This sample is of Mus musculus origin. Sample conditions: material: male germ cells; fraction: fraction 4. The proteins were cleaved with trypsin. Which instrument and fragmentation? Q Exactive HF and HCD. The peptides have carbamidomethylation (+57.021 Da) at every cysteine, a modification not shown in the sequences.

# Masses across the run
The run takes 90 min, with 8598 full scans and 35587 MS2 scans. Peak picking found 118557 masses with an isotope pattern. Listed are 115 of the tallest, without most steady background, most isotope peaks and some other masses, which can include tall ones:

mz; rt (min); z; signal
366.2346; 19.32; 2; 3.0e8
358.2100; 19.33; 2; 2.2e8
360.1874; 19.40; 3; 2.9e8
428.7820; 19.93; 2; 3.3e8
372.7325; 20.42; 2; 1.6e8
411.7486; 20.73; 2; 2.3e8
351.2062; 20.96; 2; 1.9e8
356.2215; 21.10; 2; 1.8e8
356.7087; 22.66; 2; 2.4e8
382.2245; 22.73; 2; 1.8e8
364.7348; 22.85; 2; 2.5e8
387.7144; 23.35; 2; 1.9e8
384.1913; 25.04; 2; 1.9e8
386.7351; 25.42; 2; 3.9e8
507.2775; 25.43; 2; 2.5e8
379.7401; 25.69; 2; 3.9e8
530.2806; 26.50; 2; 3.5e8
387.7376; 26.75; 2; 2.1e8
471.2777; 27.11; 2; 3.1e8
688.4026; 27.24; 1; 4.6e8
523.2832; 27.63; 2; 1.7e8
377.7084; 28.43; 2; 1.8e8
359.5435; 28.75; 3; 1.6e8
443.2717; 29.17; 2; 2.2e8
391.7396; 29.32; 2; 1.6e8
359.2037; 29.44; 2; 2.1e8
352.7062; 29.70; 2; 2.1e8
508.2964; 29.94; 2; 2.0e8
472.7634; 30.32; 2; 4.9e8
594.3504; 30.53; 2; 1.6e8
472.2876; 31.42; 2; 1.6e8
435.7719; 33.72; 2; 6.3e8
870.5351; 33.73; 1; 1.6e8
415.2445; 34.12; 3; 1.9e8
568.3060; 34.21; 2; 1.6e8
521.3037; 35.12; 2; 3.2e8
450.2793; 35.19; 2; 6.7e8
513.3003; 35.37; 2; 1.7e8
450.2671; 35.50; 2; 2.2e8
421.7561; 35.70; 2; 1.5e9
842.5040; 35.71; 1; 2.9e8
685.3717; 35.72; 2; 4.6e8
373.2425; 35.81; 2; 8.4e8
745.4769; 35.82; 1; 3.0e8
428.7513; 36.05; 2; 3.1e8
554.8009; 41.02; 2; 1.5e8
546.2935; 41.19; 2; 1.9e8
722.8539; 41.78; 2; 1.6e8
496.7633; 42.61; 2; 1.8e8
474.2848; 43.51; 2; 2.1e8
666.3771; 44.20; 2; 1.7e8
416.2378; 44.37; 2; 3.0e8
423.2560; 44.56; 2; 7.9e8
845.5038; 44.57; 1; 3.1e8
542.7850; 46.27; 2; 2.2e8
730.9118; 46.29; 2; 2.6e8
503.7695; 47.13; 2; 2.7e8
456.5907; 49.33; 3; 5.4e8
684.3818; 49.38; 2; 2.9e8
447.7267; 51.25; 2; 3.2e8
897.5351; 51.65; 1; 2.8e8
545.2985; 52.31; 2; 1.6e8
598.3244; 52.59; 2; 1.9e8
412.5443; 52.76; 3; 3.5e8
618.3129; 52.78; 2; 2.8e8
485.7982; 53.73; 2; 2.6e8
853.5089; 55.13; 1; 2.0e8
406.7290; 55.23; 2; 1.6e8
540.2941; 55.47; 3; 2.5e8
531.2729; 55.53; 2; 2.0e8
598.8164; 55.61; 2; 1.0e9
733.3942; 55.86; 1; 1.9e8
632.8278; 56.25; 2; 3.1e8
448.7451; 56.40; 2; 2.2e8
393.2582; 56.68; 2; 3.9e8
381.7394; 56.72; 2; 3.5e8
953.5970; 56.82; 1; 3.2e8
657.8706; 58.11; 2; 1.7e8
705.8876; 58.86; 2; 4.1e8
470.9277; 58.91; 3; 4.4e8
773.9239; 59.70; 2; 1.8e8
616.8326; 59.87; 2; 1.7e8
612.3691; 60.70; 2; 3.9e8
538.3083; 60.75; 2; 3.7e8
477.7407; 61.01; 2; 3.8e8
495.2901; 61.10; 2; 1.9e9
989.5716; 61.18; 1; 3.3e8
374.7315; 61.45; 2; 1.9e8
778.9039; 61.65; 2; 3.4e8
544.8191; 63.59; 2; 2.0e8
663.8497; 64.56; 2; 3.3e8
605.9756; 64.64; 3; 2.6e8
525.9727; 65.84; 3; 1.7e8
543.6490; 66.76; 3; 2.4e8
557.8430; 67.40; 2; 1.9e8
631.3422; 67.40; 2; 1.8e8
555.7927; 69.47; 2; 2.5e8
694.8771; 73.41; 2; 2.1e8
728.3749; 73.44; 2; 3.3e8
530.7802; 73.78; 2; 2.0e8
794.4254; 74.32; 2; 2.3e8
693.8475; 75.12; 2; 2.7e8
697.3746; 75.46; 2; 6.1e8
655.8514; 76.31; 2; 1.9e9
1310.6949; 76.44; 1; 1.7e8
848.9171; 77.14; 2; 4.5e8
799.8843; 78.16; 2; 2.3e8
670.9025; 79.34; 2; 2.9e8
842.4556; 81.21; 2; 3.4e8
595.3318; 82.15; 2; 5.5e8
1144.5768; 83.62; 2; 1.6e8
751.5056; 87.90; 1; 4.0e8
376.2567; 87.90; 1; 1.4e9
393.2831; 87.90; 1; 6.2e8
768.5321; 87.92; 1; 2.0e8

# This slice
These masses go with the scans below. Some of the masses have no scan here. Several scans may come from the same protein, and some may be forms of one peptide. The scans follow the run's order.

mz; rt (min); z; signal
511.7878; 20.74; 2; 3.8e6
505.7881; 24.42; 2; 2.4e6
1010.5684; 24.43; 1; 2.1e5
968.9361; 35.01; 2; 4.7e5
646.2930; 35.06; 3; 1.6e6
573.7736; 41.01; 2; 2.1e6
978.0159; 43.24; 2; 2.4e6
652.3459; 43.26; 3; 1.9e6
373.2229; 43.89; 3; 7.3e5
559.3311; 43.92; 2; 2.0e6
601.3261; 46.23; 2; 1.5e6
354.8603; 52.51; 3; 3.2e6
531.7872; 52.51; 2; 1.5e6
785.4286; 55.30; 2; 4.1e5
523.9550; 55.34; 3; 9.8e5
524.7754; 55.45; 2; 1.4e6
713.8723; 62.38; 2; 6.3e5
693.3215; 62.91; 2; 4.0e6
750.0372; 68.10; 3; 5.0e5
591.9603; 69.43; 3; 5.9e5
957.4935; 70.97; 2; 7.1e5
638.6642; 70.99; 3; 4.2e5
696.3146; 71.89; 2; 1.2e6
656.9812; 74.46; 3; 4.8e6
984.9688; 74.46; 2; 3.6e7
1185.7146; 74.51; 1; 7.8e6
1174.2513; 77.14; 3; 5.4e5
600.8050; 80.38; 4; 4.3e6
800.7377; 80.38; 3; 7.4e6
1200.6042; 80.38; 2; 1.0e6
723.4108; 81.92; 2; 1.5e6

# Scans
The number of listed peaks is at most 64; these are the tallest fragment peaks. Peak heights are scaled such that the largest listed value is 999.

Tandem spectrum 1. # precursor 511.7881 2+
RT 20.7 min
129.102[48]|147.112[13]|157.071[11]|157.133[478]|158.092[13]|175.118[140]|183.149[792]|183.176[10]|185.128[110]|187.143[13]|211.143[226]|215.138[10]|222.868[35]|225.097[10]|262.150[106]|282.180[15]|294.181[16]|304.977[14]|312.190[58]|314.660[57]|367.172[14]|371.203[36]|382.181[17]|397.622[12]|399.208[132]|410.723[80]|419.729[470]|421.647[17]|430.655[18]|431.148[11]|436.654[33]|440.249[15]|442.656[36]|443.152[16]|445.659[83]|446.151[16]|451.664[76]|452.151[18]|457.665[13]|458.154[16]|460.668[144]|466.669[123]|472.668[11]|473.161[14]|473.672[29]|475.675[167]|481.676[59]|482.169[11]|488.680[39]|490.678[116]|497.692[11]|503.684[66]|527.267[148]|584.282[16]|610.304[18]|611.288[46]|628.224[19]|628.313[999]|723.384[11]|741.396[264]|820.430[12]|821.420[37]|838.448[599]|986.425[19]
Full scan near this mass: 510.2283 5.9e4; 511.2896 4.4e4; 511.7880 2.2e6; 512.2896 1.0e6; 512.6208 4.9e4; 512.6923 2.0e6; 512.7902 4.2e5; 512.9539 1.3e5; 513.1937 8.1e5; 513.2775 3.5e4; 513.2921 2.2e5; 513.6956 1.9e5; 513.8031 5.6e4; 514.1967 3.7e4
Fragment matches:
  175.118 y1
  262.150 y2
  399.208 y3
  527.267 y4
  628.313 y5
  314.660 y5²⁺
  741.396 y6
  371.203 y6²⁺
  838.448 y7
  419.729 y7²⁺
  185.128 b2
  282.180 b3
  158.092 y1-NH3
  382.181 y3-NH3
  610.304 y5-H2O
  611.288 y5-NH3
  723.384 y6-H2O
  821.420 y7-NH3
  410.723 y7-H2O²⁺
  157.133 a2
  183.149 int. LP-CO
  187.143 int. IT-CO
  211.143 int. LP
  215.138 int. IT
  225.097 int. HS
  294.181 int. PIT-H2O
  312.190 int. PIT
  367.172 int. TQH
  440.249 int. PITQ
Candidates: {"ALPITQHSR": 0.99}
From: Pre-mRNA-splicing factor SYF1 (Xab2, Q9DCD2)

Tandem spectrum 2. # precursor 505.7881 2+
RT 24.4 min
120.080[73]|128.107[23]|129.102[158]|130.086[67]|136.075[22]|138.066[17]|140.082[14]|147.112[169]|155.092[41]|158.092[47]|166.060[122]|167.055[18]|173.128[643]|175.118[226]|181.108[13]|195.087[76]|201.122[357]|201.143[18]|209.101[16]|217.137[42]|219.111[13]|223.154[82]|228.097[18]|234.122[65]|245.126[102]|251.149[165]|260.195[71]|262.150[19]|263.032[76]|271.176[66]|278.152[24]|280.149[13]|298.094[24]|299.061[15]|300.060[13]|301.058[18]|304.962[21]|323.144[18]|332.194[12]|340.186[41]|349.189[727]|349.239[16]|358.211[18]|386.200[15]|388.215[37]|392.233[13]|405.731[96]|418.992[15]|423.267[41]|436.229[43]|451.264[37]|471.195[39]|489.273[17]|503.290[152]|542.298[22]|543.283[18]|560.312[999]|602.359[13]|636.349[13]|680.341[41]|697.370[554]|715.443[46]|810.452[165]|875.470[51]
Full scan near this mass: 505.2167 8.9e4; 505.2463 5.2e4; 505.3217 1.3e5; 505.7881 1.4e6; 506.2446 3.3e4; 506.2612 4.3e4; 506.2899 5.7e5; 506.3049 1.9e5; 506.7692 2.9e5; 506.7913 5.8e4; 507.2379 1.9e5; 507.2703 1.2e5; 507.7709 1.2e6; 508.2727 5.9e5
Fragment matches:
  175.118 y1
  262.150 y2
  503.290 y5
  560.312 y6
  697.370 y7
  349.189 y7²⁺
  810.452 y8
  405.731 y8²⁺
  201.122 b2
  451.264 b4
  636.349 b7
  158.092 y1-NH3
  245.126 y2-NH3
  542.298 y6-H2O
  543.283 y6-NH3
  680.341 y7-NH3
  340.186 y7-H2O²⁺
  173.128 a2
  423.267 a4
  195.087 int. HG
  223.154 int. IH-CO
  251.149 int. IH
  323.144 int. HGGA
Candidates: {"SIIHGGAISR": 0.99}
From: Multiple PDZ domain protein (Mpdz, Q8VBX6)

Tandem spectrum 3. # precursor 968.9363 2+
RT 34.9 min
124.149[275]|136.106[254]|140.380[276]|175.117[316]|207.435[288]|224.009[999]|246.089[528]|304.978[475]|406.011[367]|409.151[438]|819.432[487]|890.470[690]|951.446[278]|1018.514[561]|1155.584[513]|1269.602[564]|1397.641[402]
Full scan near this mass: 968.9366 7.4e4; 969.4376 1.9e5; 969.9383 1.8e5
Fragment matches:
  175.117 y1
  819.432 y9
  890.470 y10
  1018.514 y11
  1155.584 y12
  1269.602 y13
  246.089 b2
  409.151 b3
Candidates: {"MNYMQNHQAGASAASLSR": 0.90}
From: Chromodomain-helicase-DNA-binding protein 8 (Chd8, Q09XV5)

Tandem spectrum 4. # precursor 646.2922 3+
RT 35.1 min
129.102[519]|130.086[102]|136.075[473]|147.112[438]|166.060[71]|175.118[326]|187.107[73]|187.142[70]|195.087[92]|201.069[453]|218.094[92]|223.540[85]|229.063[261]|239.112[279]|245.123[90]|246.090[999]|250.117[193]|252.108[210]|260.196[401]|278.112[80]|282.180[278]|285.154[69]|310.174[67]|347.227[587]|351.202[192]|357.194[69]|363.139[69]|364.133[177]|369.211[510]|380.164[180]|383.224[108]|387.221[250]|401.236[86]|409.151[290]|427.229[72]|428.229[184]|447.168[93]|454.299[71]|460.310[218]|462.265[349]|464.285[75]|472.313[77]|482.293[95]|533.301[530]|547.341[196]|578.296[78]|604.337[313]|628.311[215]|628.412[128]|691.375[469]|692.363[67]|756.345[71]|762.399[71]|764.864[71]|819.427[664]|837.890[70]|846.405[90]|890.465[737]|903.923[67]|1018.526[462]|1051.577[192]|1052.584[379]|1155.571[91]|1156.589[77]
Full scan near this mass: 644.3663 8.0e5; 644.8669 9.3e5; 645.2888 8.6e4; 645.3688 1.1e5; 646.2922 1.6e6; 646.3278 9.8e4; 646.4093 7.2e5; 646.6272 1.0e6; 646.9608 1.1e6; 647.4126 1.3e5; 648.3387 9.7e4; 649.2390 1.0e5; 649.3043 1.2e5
Same neutral mass as scan 3, in a different charge state and at about the same time. The peaks in common include that scan's b2, b3, y1, y9, y10, y11 and y12.
Fragment matches:
  175.118 y1
  462.265 y4
  533.301 y5
  604.337 y6
  691.375 y7
  762.399 y8
  819.427 y9
  890.465 y10
  1018.526 y11
  1155.571 y12
  578.296 y12²⁺
  764.864 y15²⁺
  846.405 y16²⁺
  246.090 b2
  409.151 b3
  245.123 y2-NH3
  756.345 y15-NH3²⁺
  837.890 y16-NH3²⁺
  229.063 b2-NH3
  218.094 a2
  250.117 int. NY-CO
  252.108 int. NH
  278.112 int. NY
  380.164 int. QNH
  136.075 imm. Y
Candidates: {"MNYMQNHQAGASAASLSR": 0.99}
From: Chromodomain-helicase-DNA-binding protein 8 (Chd8, Q09XV5)

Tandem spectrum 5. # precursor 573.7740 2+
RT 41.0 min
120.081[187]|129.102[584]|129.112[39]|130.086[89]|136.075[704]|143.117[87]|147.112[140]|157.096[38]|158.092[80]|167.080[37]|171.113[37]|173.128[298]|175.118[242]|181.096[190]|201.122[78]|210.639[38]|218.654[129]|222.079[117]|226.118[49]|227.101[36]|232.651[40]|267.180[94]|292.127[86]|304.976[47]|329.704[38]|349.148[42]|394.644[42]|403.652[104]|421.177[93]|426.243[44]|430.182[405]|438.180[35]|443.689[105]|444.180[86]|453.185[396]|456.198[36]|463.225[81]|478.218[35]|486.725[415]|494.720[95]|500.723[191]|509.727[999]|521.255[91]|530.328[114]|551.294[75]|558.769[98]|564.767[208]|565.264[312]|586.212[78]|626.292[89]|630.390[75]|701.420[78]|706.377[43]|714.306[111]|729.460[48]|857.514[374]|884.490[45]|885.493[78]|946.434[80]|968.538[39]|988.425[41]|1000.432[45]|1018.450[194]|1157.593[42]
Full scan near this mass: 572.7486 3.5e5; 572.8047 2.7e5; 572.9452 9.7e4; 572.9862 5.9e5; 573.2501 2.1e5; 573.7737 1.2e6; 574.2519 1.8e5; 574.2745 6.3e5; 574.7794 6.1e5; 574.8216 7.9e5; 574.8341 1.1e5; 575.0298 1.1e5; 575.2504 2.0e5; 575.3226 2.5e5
Fragment matches: no ion series assigned
Candidates: no peptide assigned

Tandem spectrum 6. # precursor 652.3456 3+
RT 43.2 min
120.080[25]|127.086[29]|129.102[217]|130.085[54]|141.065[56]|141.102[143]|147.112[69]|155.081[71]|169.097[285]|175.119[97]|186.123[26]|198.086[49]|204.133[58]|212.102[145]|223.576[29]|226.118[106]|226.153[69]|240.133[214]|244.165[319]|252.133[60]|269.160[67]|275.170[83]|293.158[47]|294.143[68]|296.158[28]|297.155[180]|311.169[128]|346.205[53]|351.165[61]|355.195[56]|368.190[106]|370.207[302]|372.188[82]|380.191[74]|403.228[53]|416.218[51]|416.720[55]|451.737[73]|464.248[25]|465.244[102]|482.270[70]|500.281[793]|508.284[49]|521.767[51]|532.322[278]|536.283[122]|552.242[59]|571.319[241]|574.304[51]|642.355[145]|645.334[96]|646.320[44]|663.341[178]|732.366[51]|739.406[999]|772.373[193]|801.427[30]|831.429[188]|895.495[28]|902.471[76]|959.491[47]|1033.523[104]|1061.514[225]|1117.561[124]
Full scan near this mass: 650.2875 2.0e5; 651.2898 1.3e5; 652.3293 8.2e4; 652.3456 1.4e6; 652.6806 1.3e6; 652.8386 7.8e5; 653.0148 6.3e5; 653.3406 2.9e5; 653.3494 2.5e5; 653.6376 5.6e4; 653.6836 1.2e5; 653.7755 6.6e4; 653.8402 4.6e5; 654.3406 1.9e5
Fragment matches:
  147.112 y1
  204.133 y2
  275.170 y3
  346.205 y4
  403.228 y5
  500.281 y6
  571.319 y7
  642.355 y8
  739.406 y9
  370.207 y9²⁺
  895.495 y11
  212.102 b2
  311.169 b3
  368.190 b4
  465.244 b5
  663.341 b7
  831.429 b9
  902.471 b10
  959.491 b11
  1117.561 b13
  129.102 y1-H2O
  130.085 y1-NH3
  186.123 y2-H2O
  293.158 b3-H2O
  294.143 b3-NH3
  351.165 b4-NH3
  645.334 b7-H2O
  646.320 b7-NH3
  127.086 int. GP-CO
  141.102 int. PA-CO
  155.081 int. GP
  169.097 int. PA
  226.118 int. APG
  240.133 int. PAA
  252.133 int. GPP
  296.158 int. PPT
  297.155 int. PAAG
  355.195 int. TGVP
  464.248 int. PPTPA
Candidates: {"NPVGPPTPAAGTGVPAAPGAAGK": 0.99}
From: Transcription factor SOX-3 (Sox3, P53784)

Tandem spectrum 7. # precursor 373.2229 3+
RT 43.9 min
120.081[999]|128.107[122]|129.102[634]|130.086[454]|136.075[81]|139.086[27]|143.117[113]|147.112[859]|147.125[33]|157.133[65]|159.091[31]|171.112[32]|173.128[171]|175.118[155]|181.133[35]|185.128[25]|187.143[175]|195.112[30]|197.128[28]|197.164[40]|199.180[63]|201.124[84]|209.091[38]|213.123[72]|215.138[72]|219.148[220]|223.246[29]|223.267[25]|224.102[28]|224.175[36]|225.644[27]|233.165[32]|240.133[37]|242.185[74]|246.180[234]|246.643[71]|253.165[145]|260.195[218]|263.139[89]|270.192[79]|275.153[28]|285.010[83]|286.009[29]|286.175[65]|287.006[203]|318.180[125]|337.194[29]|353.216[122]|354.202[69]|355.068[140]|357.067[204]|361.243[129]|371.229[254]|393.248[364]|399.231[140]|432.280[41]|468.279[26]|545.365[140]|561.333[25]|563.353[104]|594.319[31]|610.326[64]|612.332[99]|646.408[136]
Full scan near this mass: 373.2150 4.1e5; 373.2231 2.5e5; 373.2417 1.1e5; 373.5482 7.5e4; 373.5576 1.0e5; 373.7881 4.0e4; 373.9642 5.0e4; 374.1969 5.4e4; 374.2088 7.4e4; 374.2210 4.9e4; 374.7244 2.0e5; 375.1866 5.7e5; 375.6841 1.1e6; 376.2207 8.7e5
Fragment matches:
  147.112 y1
  246.180 y2
  393.248 y3
  197.128 y3²⁺
  563.353 y5
  242.185 b2
  371.229 b3
  468.279 b4
  612.332 b6
  129.102 y1-H2O
  130.086 y1-NH3
  224.175 b2-H2O
  353.216 b3-H2O
  354.202 b3-NH3
  594.319 b6-H2O
  143.117 int. GI-CO
  171.112 int. GI
  318.180 int. GIF
  120.081 imm. F
Candidates: {"KLEPSGIFVK": 0.99}
From: Multiple PDZ domain protein (Mpdz, Q8VBX6)

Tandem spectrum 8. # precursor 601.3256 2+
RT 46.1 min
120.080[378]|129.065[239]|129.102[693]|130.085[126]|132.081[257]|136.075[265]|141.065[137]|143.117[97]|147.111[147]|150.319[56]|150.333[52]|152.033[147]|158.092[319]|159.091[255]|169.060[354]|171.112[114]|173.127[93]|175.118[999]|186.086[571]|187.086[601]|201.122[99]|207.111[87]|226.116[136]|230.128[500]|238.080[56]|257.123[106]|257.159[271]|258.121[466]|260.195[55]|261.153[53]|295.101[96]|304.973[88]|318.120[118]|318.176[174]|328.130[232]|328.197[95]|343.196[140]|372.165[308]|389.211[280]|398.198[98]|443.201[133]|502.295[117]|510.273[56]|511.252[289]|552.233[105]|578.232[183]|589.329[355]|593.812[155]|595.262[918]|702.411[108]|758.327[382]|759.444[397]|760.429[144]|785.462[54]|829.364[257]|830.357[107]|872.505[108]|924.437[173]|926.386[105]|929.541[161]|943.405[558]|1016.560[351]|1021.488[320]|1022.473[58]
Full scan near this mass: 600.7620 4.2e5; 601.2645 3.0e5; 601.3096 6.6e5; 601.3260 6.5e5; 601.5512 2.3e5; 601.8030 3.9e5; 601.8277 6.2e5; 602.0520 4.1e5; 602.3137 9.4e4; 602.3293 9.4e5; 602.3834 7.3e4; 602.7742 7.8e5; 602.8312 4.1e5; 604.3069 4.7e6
Fragment matches:
  147.111 y1
  261.153 y2
  318.176 y3
  389.211 y4
  502.295 y5
  589.329 y6
  702.411 y7
  759.444 y8
  872.505 y9
  929.541 y10
  1016.560 y11
  186.086 b2
  129.102 y1-H2O
  130.085 y1-NH3
  343.196 y7-NH3²⁺
  169.060 b2-NH3
  158.092 a2
Candidates: {"GQSGLGLSLAGNK": 0.99}
From: Multiple PDZ domain protein (Mpdz, Q8VBX6)

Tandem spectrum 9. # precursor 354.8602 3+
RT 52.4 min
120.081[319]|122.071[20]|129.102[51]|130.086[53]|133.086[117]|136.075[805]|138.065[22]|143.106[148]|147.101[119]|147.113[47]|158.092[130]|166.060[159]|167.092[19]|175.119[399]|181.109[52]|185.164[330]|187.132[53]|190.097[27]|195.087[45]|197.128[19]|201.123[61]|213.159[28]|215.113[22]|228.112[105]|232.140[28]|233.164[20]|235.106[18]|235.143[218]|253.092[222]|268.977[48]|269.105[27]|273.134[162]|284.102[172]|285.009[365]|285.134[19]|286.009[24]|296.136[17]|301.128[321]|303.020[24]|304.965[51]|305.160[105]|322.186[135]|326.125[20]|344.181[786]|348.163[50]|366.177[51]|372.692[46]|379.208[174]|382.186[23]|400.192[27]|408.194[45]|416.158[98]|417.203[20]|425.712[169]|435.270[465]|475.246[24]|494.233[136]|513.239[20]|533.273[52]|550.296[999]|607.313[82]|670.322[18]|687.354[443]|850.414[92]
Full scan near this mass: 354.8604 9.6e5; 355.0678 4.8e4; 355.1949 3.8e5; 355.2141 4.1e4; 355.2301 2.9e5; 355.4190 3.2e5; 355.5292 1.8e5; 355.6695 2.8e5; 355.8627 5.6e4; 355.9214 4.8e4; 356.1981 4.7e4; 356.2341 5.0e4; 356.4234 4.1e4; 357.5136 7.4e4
Fragment matches:
  175.119 y1
  322.186 y2
  435.270 y3
  550.296 y4
  687.354 y5
  344.181 y5²⁺
  850.414 y6
  425.712 y6²⁺
  475.246 y7²⁺
  213.159 b2
  158.092 y1-NH3
  305.160 y2-NH3
  533.273 y4-NH3
  670.322 y5-NH3
  417.203 y6-NH3²⁺
  185.164 a2
  253.092 int. HD
  273.134 int. YH-CO
  301.128 int. YH
  366.177 int. HDL
  416.158 int. YHD
  120.081 imm. F
  136.075 imm. Y
Candidates: {"LVYHDLFR": 0.99}
From: Elongator complex protein 5 (Elp5, Q99L85)

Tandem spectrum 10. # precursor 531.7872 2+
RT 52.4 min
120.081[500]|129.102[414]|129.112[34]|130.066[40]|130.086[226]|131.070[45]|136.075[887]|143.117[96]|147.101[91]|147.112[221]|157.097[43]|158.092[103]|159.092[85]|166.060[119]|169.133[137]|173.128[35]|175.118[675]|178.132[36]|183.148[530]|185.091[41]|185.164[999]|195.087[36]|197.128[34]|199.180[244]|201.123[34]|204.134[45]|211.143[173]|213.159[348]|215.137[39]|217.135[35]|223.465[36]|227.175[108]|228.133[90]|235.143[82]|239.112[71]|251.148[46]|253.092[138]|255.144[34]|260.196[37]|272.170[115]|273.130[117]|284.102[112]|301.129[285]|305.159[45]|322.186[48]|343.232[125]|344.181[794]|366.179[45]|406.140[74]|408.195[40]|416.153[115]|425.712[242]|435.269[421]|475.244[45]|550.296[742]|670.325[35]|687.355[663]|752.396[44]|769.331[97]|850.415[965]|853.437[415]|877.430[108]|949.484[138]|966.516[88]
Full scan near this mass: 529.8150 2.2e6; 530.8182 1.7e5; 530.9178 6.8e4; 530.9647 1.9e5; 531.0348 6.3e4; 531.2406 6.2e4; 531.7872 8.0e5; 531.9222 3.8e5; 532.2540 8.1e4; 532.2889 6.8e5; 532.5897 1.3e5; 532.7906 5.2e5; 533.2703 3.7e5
The same neutral mass as scan 9, in a different charge state and at about the same time. The peaks in common include scan 9's y2, y3, y4, y5, y5²⁺, y6, y6²⁺ and y7²⁺.
Fragment matches:
  175.118 y1
  322.186 y2
  435.269 y3
  550.296 y4
  687.355 y5
  344.181 y5²⁺
  850.415 y6
  425.712 y6²⁺
  949.484 y7
  475.244 y7²⁺
  213.159 b2
  158.092 y1-NH3
  305.159 y2-NH3
  670.325 y5-NH3
  185.164 a2
  253.092 int. HD
  301.129 int. YH
  366.179 int. HDL
  416.153 int. YHD
  120.081 imm. F
  129.112 imm. R
  136.075 imm. Y
Candidates: {"LVYHDLFR": 0.99}
From: Elongator complex protein 5 (Elp5, Q99L85)

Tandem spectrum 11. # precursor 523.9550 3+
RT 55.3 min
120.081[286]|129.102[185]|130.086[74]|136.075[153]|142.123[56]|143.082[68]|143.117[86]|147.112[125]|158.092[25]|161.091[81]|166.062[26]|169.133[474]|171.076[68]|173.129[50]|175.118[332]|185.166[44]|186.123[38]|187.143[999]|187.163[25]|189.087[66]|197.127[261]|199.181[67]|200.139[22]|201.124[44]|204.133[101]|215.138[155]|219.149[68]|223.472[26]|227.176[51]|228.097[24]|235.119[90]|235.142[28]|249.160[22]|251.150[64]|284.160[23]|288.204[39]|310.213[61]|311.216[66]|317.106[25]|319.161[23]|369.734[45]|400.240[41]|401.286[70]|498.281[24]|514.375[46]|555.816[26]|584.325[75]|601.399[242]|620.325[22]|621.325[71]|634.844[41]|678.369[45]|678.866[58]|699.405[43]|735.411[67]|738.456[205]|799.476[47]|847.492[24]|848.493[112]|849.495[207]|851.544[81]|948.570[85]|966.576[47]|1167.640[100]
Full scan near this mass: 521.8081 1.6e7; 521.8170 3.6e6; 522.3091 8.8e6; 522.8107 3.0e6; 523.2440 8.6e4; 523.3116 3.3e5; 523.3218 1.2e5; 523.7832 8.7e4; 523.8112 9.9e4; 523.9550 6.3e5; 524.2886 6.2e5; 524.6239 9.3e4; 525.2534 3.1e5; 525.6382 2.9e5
Fragment matches:
  175.118 y1
  288.204 y2
  401.286 y3
  514.375 y4
  601.399 y5
  738.456 y6
  369.734 y6²⁺
  851.544 y7
  966.576 y8
  555.816 y10²⁺
  1167.640 y11
  584.325 y11²⁺
  634.844 y12²⁺
  678.369 y13²⁺
  215.138 b2
  158.092 y1-NH3
  948.570 y8-H2O
  197.127 b2-H2O
  284.160 b3-H2O
  187.143 a2
  161.091 int. ST-CO
  171.076 int. ST-H2O
  173.129 int. LS-CO
  189.087 int. ST
  199.181 int. IL-CO
  201.124 int. LS
  227.176 int. IL
  251.150 int. LH
  317.106 int. GGSD
  678.866 y13²⁺ isotope
Candidates: {"TLSTGGSDLHSILIR": 0.99}
From: WD repeat- and FYVE domain-containing protein 4 (Wdfy4, E9Q2M9)

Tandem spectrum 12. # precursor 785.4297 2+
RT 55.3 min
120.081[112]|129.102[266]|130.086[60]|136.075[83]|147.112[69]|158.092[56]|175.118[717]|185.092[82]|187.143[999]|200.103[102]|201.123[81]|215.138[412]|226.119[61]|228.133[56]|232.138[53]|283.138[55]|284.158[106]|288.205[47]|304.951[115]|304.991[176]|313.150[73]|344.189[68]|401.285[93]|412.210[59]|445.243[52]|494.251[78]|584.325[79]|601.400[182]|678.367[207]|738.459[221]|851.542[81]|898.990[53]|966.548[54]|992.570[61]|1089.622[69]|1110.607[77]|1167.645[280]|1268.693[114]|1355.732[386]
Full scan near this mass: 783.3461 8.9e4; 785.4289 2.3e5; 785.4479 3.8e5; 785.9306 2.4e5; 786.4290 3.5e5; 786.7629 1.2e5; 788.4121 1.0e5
The same neutral mass as scan 11, at another charge and at about the same time. Recurring here: that scan's y2, y3, y5, y6, y7, y11, y11²⁺ and y13²⁺.
Fragment matches:
  175.118 y1
  288.205 y2
  401.285 y3
  601.400 y5
  738.459 y6
  851.542 y7
  1167.645 y11
  584.325 y11²⁺
  1268.693 y12
  1355.732 y13
  678.367 y13²⁺
  215.138 b2
  158.092 y1-NH3
  284.158 b3-H2O
  187.143 a2
  201.123 int. LS
Candidates: {"TLSTGGSDLHSILIR": 0.99}
From: WD repeat- and FYVE domain-containing protein 4 (Wdfy4, E9Q2M9)

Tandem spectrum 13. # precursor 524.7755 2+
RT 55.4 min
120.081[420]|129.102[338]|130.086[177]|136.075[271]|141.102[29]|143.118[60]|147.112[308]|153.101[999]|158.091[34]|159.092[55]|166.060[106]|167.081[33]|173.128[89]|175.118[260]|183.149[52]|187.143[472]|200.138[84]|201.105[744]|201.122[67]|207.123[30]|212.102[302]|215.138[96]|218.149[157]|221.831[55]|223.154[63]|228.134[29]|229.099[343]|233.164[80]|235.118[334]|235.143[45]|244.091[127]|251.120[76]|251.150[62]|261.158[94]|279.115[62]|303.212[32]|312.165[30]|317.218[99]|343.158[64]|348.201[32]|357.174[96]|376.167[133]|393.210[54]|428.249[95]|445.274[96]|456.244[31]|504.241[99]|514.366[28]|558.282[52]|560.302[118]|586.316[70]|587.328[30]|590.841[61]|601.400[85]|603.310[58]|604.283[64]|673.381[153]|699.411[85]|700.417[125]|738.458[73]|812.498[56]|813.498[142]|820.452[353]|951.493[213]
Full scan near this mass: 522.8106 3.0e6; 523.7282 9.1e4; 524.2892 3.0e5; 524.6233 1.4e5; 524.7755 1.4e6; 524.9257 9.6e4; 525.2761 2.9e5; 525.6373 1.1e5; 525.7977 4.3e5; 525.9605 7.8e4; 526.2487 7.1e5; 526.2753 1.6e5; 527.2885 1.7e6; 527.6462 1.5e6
Fragment matches:
  147.112 y1
  218.149 y2
  317.218 y3
  445.274 y4
  560.302 y5
  673.381 y6
  820.452 y7
  951.493 y8
  229.099 b2
  376.167 b3
  604.283 b5
  129.102 y1-H2O
  130.086 y1-NH3
  200.138 y2-H2O
  201.122 y2-NH3
  428.249 y4-NH3
  201.105 a2
  343.158 int. DQV
  357.174 int. LDQ
  456.244 int. LDQV
  504.241 int. FLDQ
  120.081 imm. F
Candidates: {"PMFLDQVAK": 0.99}
From: Phospholipase A-2-activating protein (Plaa, P27612)

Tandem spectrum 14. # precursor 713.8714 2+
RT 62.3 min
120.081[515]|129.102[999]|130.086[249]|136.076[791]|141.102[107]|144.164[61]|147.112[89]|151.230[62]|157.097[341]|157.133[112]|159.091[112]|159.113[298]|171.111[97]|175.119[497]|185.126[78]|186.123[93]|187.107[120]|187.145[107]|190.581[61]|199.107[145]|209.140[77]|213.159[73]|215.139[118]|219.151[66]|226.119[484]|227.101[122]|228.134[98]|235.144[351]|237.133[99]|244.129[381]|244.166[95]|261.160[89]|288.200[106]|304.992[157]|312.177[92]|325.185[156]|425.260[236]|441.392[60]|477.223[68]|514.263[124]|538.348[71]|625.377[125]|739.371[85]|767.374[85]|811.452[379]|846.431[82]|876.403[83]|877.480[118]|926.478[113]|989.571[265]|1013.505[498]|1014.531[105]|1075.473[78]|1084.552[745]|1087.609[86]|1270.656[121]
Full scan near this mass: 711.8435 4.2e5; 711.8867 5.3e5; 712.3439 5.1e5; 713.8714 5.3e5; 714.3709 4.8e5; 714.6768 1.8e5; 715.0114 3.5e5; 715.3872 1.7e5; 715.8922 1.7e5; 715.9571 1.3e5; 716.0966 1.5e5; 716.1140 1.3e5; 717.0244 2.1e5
Fragment matches:
  175.119 y1
  288.200 y2
  425.260 y3
  538.348 y4
  625.377 y5
  811.452 y6
  926.478 y7
  1013.505 y8
  1084.552 y9
  1270.656 y11
  157.097 b2
  244.129 b3
  226.119 b3-H2O
  325.185 b4-H2O
  129.102 a2
  159.113 int. VS-CO
  171.111 int. VA
  187.107 int. VS
  159.091 imm. W
Candidates: {"GVSVASDWSIHLR": 0.99}
From: Neutral alpha-glucosidase AB (Ganab, Q8BHN3)

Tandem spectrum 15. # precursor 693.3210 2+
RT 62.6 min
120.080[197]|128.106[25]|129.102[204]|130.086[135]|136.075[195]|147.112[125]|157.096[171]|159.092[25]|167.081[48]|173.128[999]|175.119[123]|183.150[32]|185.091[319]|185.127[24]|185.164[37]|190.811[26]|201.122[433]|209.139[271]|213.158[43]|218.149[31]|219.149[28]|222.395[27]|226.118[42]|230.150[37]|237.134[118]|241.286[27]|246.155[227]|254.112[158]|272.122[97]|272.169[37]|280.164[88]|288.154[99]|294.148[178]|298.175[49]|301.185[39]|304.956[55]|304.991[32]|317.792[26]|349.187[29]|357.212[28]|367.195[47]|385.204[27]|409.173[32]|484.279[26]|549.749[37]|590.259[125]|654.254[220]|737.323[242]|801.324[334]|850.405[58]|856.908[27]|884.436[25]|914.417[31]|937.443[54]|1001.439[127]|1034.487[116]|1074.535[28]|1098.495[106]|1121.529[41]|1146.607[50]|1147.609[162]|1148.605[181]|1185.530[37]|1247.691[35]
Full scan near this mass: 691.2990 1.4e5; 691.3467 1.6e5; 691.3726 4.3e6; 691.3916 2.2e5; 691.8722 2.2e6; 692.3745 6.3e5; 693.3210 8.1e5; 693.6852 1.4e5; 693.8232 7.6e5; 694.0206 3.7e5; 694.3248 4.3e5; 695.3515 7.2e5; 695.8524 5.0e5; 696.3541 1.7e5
Fragment matches:
  147.112 y1
  294.148 y2
  409.173 y3
  654.254 y6
  801.324 y7
  914.417 y8
  1001.439 y9
  1098.495 y10
  549.749 y10²⁺
  1185.530 y11
  201.122 b2
  288.154 b3
  385.204 b4
  129.102 y1-H2O
  130.086 y1-NH3
  230.150 y2-CH4SO
  590.259 y6-CH4SO
  737.323 y7-CH4SO
  850.405 y8-CH4SO
  937.443 y9-CH4SO
  1034.487 y10-CH4SO
  1121.529 y11-CH4SO
  367.195 b4-H2O
  173.128 a2
  357.212 a4
  157.096 int. SP-CO
  167.081 int. SP-H2O
  185.091 int. SP
  254.112 int. SPS-H2O
  272.122 int. SPS
  280.164 int. ISP-H2O
  298.175 int. ISP
  120.080 imm. F
Candidates: {"SISPSIFGGMDM(+15.99)K": 0.99}
From: DNA replication licensing factor MCM5 (Mcm5, P49718)

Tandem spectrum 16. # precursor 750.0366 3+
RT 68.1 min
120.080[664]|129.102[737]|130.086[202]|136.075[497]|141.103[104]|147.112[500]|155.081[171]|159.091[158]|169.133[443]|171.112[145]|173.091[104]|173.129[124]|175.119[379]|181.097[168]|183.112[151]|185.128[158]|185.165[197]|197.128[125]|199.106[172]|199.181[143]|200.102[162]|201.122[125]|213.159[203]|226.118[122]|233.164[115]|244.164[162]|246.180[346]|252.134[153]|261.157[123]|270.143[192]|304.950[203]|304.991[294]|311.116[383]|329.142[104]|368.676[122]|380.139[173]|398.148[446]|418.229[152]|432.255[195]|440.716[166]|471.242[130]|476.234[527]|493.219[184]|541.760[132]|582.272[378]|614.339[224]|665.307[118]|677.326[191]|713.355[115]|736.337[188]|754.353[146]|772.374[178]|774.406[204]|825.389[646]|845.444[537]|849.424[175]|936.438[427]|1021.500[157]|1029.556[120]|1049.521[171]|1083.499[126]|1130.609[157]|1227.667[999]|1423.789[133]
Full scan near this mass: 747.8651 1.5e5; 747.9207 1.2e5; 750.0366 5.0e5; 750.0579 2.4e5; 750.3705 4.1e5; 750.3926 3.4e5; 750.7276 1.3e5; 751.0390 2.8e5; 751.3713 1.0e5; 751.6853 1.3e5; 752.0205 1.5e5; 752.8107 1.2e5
Fragment matches:
  147.112 y1
  246.180 y2
  418.229 y4
  677.326 y6
  849.424 y8
  936.438 y9
  1049.521 y10
  200.102 b2
  329.142 b3
  129.102 y1-H2O
  130.086 y1-NH3
  440.716 b8-H2O²⁺
  476.234 b9-H2O²⁺
  1083.499 b10-NH3
  541.760 b10-H2O²⁺
  136.075 imm. Y
Candidates: {"QAEVLGYHAMVLSTAMQGDVK": 0.90}
From: Glycerate kinase (Glyctk, Q8QZY2)

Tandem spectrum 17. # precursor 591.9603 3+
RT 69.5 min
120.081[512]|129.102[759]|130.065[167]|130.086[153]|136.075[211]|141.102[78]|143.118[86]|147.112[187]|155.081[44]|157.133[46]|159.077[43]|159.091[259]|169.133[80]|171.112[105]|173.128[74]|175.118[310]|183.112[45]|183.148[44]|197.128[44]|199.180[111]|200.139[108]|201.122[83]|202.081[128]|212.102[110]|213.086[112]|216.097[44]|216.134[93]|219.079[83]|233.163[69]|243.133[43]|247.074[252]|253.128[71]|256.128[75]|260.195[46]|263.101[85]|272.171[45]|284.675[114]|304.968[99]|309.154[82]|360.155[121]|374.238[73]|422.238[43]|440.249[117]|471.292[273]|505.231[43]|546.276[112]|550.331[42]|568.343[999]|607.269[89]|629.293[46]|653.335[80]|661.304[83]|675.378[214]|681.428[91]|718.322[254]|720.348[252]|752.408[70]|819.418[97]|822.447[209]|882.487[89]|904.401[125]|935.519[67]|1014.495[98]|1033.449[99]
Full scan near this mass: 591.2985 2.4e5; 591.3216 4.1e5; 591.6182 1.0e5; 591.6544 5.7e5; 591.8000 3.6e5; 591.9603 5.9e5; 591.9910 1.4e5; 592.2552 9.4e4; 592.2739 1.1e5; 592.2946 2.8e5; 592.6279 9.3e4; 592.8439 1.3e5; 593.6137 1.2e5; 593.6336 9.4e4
Fragment matches:
  175.118 y1
  546.276 y4
  661.304 y5
  718.322 y6
  904.401 y7
  1033.449 y8
  159.091 imm. W
Candidates: {"LKPGTMIEWGN(+0.98)NWAR": 0.85, "anything else": 0.15}
From: Protein NipSnap homolog 1 (Nipsnap1, O55125)

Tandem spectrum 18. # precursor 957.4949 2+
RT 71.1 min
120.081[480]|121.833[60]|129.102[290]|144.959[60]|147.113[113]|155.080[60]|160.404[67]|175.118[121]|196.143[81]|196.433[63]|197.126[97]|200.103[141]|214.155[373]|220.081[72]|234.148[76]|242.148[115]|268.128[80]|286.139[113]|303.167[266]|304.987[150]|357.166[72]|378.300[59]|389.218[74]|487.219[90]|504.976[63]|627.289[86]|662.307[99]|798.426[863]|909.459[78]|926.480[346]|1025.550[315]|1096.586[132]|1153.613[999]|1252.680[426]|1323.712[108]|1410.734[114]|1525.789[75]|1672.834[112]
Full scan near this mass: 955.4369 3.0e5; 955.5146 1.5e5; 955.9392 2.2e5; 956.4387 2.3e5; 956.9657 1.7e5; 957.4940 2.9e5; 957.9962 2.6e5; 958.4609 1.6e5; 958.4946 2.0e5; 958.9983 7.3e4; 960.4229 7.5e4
Fragment matches:
  175.118 y1
  798.426 y7
  926.480 y8
  1025.550 y9
  1096.586 y10
  1153.613 y11
  1252.680 y12
  1323.712 y13
  1410.734 y14
  1525.789 y15
  1672.834 y16
  242.148 b2
  389.218 b3
  662.307 b6
  909.459 y8-NH3
  487.219 b4-NH3
  214.155 a2
  155.080 int. PG
  120.081 imm. F
Candidates: {"QLFDSAVGAVQPGPMLQR": 0.99}
From: Glycerate kinase (Glyctk, Q8QZY2)

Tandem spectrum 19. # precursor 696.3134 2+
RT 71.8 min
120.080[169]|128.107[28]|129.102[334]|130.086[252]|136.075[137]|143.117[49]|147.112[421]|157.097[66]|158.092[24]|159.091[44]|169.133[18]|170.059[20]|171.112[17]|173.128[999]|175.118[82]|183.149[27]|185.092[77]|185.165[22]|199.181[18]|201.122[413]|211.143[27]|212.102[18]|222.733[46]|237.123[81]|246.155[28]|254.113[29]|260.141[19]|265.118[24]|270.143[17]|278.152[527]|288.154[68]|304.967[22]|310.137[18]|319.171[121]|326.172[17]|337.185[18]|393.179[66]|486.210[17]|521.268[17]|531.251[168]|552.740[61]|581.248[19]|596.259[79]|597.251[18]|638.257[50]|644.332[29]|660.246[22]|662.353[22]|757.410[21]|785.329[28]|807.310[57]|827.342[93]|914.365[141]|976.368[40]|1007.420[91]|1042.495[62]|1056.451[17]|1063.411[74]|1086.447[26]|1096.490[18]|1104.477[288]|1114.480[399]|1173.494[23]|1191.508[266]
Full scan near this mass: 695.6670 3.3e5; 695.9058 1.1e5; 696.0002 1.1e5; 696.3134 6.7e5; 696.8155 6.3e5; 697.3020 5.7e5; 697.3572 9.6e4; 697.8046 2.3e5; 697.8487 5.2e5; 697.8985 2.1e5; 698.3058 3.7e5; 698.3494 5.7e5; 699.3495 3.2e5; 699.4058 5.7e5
Fragment matches: no ion series assigned
Candidates: unknown

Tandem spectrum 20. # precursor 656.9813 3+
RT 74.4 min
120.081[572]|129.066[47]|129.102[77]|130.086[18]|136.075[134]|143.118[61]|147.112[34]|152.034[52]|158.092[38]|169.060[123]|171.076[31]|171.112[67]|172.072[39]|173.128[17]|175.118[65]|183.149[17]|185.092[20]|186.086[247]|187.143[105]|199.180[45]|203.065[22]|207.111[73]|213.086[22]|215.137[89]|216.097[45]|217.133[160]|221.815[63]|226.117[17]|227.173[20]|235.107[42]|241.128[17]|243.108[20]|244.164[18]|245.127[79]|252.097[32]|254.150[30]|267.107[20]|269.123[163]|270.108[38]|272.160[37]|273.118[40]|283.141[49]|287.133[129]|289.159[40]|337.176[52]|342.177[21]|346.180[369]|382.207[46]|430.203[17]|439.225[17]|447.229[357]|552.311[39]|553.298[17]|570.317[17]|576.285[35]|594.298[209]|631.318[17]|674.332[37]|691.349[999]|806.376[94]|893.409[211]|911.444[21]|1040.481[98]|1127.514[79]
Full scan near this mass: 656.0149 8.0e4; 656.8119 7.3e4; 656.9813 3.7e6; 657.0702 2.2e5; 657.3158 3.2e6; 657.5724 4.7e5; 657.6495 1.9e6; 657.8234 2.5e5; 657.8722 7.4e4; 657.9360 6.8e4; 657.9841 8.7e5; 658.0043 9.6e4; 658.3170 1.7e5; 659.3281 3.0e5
Fragment matches:
  175.118 y1
  289.159 y3
  346.180 y4
  447.229 y5
  594.298 y6
  691.349 y7
  806.376 y8
  893.409 y9
  1040.481 y10
  1127.514 y11
  186.086 b2
  287.133 b3
  570.317 b6
  430.203 y5-NH3
  576.285 y6-H2O
  337.176 y7-H2O²⁺
  169.060 b2-NH3
  269.123 b3-H2O
  270.108 b3-NH3
  382.207 b4-H2O
  439.225 b5-H2O
  552.311 b6-H2O
  553.298 b6-NH3
  911.444 b10-H2O
  158.092 a2
  143.118 int. LG-CO
  171.112 int. LG
  172.072 int. GN
  185.092 int. DP-CO
  187.143 int. TL-CO
  203.065 int. SD
  207.111 int. SF-CO
  213.086 int. DP
  215.137 int. TL
  216.097 int. NT
  217.133 int. PF-CO
  235.107 int. SF
  245.127 int. PF
  254.150 int. TLG-H2O
  272.160 int. TLG
  273.118 int. GNT
  342.177 int. GLGN
  120.081 imm. F
Candidates: {"GQTLGLGNTSFSDPFTGGGR": 0.99}
From: Phospholipase A-2-activating protein (Plaa, P27612)

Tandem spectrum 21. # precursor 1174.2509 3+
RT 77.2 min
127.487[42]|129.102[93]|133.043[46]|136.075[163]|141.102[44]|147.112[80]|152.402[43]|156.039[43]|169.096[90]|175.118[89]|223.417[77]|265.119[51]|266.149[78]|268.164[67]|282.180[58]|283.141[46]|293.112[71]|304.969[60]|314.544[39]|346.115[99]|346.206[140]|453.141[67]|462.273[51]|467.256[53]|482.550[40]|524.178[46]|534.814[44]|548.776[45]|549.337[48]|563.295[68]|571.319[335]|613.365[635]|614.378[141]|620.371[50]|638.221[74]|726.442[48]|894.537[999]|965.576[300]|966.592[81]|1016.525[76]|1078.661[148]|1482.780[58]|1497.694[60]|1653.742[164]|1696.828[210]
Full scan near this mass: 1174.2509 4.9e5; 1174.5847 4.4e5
Fragment matches:
  147.112 y1
  346.206 y3
  613.365 y6
  726.442 y7
  894.537 y9
  965.576 y10
  1078.661 y11
  293.112 b2
  453.141 b3
  524.178 b4
  638.221 b5
  1653.742 b14
  129.102 y1-H2O
  265.119 a2
  141.102 int. AP-CO
  169.096 int. AP
  268.164 int. PVA
  282.180 int. LAP
  283.141 int. ANP
  346.115 int. CAN
  467.256 int. PAVAQ
  549.337 int. PALPAV
  563.295 int. PHSQL
  133.043 imm. C(cam)
  136.075 imm. Y
Candidates: {"YECANPVAWPHSQLPSSLSTSELAPALPAVAQK via the M+1 peak": 0.90}
From: Multiple PDZ domain protein (Mpdz, Q8VBX6)

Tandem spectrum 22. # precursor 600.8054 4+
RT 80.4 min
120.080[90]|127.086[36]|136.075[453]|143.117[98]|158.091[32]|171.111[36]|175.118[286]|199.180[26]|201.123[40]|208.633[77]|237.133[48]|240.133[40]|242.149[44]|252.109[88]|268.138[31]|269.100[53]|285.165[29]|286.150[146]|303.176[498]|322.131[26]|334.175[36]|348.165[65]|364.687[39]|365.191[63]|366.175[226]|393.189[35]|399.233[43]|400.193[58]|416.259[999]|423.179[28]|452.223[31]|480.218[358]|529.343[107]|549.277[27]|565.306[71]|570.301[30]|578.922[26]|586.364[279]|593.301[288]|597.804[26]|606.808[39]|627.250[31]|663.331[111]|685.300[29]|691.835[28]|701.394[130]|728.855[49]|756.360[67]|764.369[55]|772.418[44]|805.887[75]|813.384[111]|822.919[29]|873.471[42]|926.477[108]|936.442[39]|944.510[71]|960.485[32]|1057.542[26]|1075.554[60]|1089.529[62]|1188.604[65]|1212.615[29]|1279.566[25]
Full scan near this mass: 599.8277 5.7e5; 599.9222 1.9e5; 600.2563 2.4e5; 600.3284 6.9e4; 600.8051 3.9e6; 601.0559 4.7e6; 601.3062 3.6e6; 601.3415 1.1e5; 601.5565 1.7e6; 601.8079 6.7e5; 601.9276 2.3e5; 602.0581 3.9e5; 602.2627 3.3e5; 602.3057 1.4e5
Fragment matches:
  175.118 y1
  303.176 y2
  416.259 y3
  208.633 y3²⁺
  529.343 y4
  586.364 y5
  701.394 y6
  772.418 y7
  873.471 y8
  944.510 y9
  1075.554 y10
  1212.615 y11
  606.808 y11²⁺
  822.919 y15²⁺
  366.175 b3
  480.218 b4
  593.301 b5
  756.360 b6
  813.384 b7
  926.477 b8
  1089.529 b9
  1188.604 b10
  663.331 b11²⁺
  728.855 b12²⁺
  764.369 b13²⁺
  936.442 b17²⁺
  158.091 y1-NH3
  285.165 y2-H2O
  286.150 y2-NH3
  399.233 y3-NH3
  1057.542 y10-H2O
  597.804 y11-H2O²⁺
  348.165 b3-H2O
  805.887 b14-H2O²⁺
  201.123 a2
  452.223 a4
  565.306 a5
  143.117 int. GL-CO
  171.111 int. GL
  237.133 int. VH
  242.149 int. IQ
  252.109 int. HN
  334.175 int. IYG
  365.191 int. IHN
  136.075 imm. Y
Candidates: {"DIHNIYGLYVHMATADGLIQR": 0.99}
From: Neutral alpha-glucosidase AB (Ganab, Q8BHN3)

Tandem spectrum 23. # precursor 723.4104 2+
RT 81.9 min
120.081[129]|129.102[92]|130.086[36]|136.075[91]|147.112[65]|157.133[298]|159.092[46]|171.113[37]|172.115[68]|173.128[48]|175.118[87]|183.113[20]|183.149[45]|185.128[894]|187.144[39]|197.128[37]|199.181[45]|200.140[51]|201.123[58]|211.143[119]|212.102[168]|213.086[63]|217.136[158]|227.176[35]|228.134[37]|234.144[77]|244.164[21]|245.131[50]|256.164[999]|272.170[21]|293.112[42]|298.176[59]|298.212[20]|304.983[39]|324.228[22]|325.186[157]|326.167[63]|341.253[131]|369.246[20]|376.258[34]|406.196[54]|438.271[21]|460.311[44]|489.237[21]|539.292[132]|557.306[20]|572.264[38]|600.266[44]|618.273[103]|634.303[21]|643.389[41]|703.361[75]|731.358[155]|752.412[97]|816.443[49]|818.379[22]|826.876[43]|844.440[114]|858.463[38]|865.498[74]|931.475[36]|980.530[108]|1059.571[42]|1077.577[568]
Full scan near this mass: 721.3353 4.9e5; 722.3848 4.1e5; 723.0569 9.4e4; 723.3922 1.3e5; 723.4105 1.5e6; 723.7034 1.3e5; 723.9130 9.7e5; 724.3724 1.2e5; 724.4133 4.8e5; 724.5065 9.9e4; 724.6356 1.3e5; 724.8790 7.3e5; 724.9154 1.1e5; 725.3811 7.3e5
Fragment matches:
  147.112 y1
  234.144 y2
  460.311 y4
  752.412 y6
  865.498 y7
  980.530 y8
  1077.577 y9
  539.292 y9²⁺
  185.128 b2
  256.164 b3
  369.246 b4
  129.102 y1-H2O
  130.086 y1-NH3
  1059.571 y9-H2O
  157.133 a2
  341.253 a4
  173.128 int. IS-CO
  183.113 int. IS-H2O
  183.149 int. LP-CO
  199.181 int. LI-CO
  201.123 int. IS
  211.143 int. LP
  213.086 int. PN(+0.98)
  227.176 int. LI
  293.112 int. YE
  326.167 int. LPN(+0.98)
  406.196 int. IYE
  618.273 int. PN(+0.98)IYE
  731.358 int. PN(+0.98)IYEL
  136.075 imm. Y
Candidates: {"LAALPN(+0.98)IYELISK": 0.99}
From: DNA replication licensing factor MCM5 (Mcm5, P49718)

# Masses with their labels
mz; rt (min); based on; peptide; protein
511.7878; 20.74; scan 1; ALPITQHSR; Xab2
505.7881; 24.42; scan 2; SIIHGGAISR; Mpdz
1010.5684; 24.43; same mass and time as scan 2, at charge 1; SIIHGGAISR; Mpdz
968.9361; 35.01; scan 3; MNYMQNHQAGASAASLSR; Chd8
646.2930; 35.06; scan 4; MNYMQNHQAGASAASLSR; Chd8
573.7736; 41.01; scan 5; unknown; -
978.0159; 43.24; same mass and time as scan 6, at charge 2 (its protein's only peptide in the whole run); NPVGPPTPAAGTGVPAAPGAAGK; Sox3 (rests on one peptide)
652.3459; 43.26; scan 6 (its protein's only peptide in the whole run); NPVGPPTPAAGTGVPAAPGAAGK; Sox3 (rests on one peptide)
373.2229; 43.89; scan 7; KLEPSGIFVK; Mpdz
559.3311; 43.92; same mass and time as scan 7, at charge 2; KLEPSGIFVK; Mpdz
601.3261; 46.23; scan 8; GQSGLGLSLAGNK; Mpdz
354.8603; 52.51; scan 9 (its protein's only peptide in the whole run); LVYHDLFR; Elp5 (rests on one peptide)
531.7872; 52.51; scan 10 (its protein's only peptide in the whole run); LVYHDLFR; Elp5 (rests on one peptide)
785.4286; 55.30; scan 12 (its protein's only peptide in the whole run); TLSTGGSDLHSILIR; Wdfy4 (rests on one peptide)
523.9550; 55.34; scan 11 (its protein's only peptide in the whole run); TLSTGGSDLHSILIR; Wdfy4 (rests on one peptide)
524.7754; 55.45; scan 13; PMFLDQVAK; Plaa
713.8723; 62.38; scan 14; GVSVASDWSIHLR; Ganab
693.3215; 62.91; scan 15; SISPSIFGGMDM(+15.99)K; Mcm5
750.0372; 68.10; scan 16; QAEVLGYHAMVLSTAMQGDVK; Glyctk
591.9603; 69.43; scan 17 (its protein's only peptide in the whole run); LKPGTMIEWGN(+0.98)NWAR; Nipsnap1 (rests on one peptide)
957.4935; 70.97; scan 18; QLFDSAVGAVQPGPMLQR; Glyctk
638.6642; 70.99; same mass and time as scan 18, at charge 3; QLFDSAVGAVQPGPMLQR; Glyctk
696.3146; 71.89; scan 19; unknown; -
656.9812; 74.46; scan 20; GQTLGLGNTSFSDPFTGGGR; Plaa
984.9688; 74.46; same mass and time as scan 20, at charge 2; GQTLGLGNTSFSDPFTGGGR; Plaa
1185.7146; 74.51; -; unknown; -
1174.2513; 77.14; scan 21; YECANPVAWPHSQLPSSLSTSELAPALPAVAQK via the M+1 peak; Mpdz
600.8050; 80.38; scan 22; DIHNIYGLYVHMATADGLIQR; Ganab
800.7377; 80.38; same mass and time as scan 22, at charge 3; DIHNIYGLYVHMATADGLIQR; Ganab
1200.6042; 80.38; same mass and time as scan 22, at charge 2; DIHNIYGLYVHMATADGLIQR; Ganab
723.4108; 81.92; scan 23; LAALPN(+0.98)IYELISK; Mcm5

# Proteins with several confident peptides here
- Scans 2, 7, 8 and 21: 4 peptides of Multiple PDZ domain protein (Mpdz, Q8VBX6). These scans cover residues 400-409, 936-968, 1023-1032 and 1344-1356 of its 2055 residues.
- Scans 13 and 20: 2 peptides of Phospholipase A-2-activating protein (Plaa, P27612). These scans cover residues 441-449 and 457-476 of its 794 residues.
- Scans 14 and 22: 2 peptides of Neutral alpha-glucosidase AB (Ganab, Q8BHN3). These scans cover residues 570-590 and 932-944 of its 944 residues.
- Scans 15 and 23: 2 peptides of DNA replication licensing factor MCM5 (Mcm5, P49718). These scans cover residues 325-350 of its 734 residues.
- Scans 16 and 18: 2 peptides of Glycerate kinase (Glyctk, Q8QZY2). These scans cover residues 40-57 and 322-342 of its 523 residues.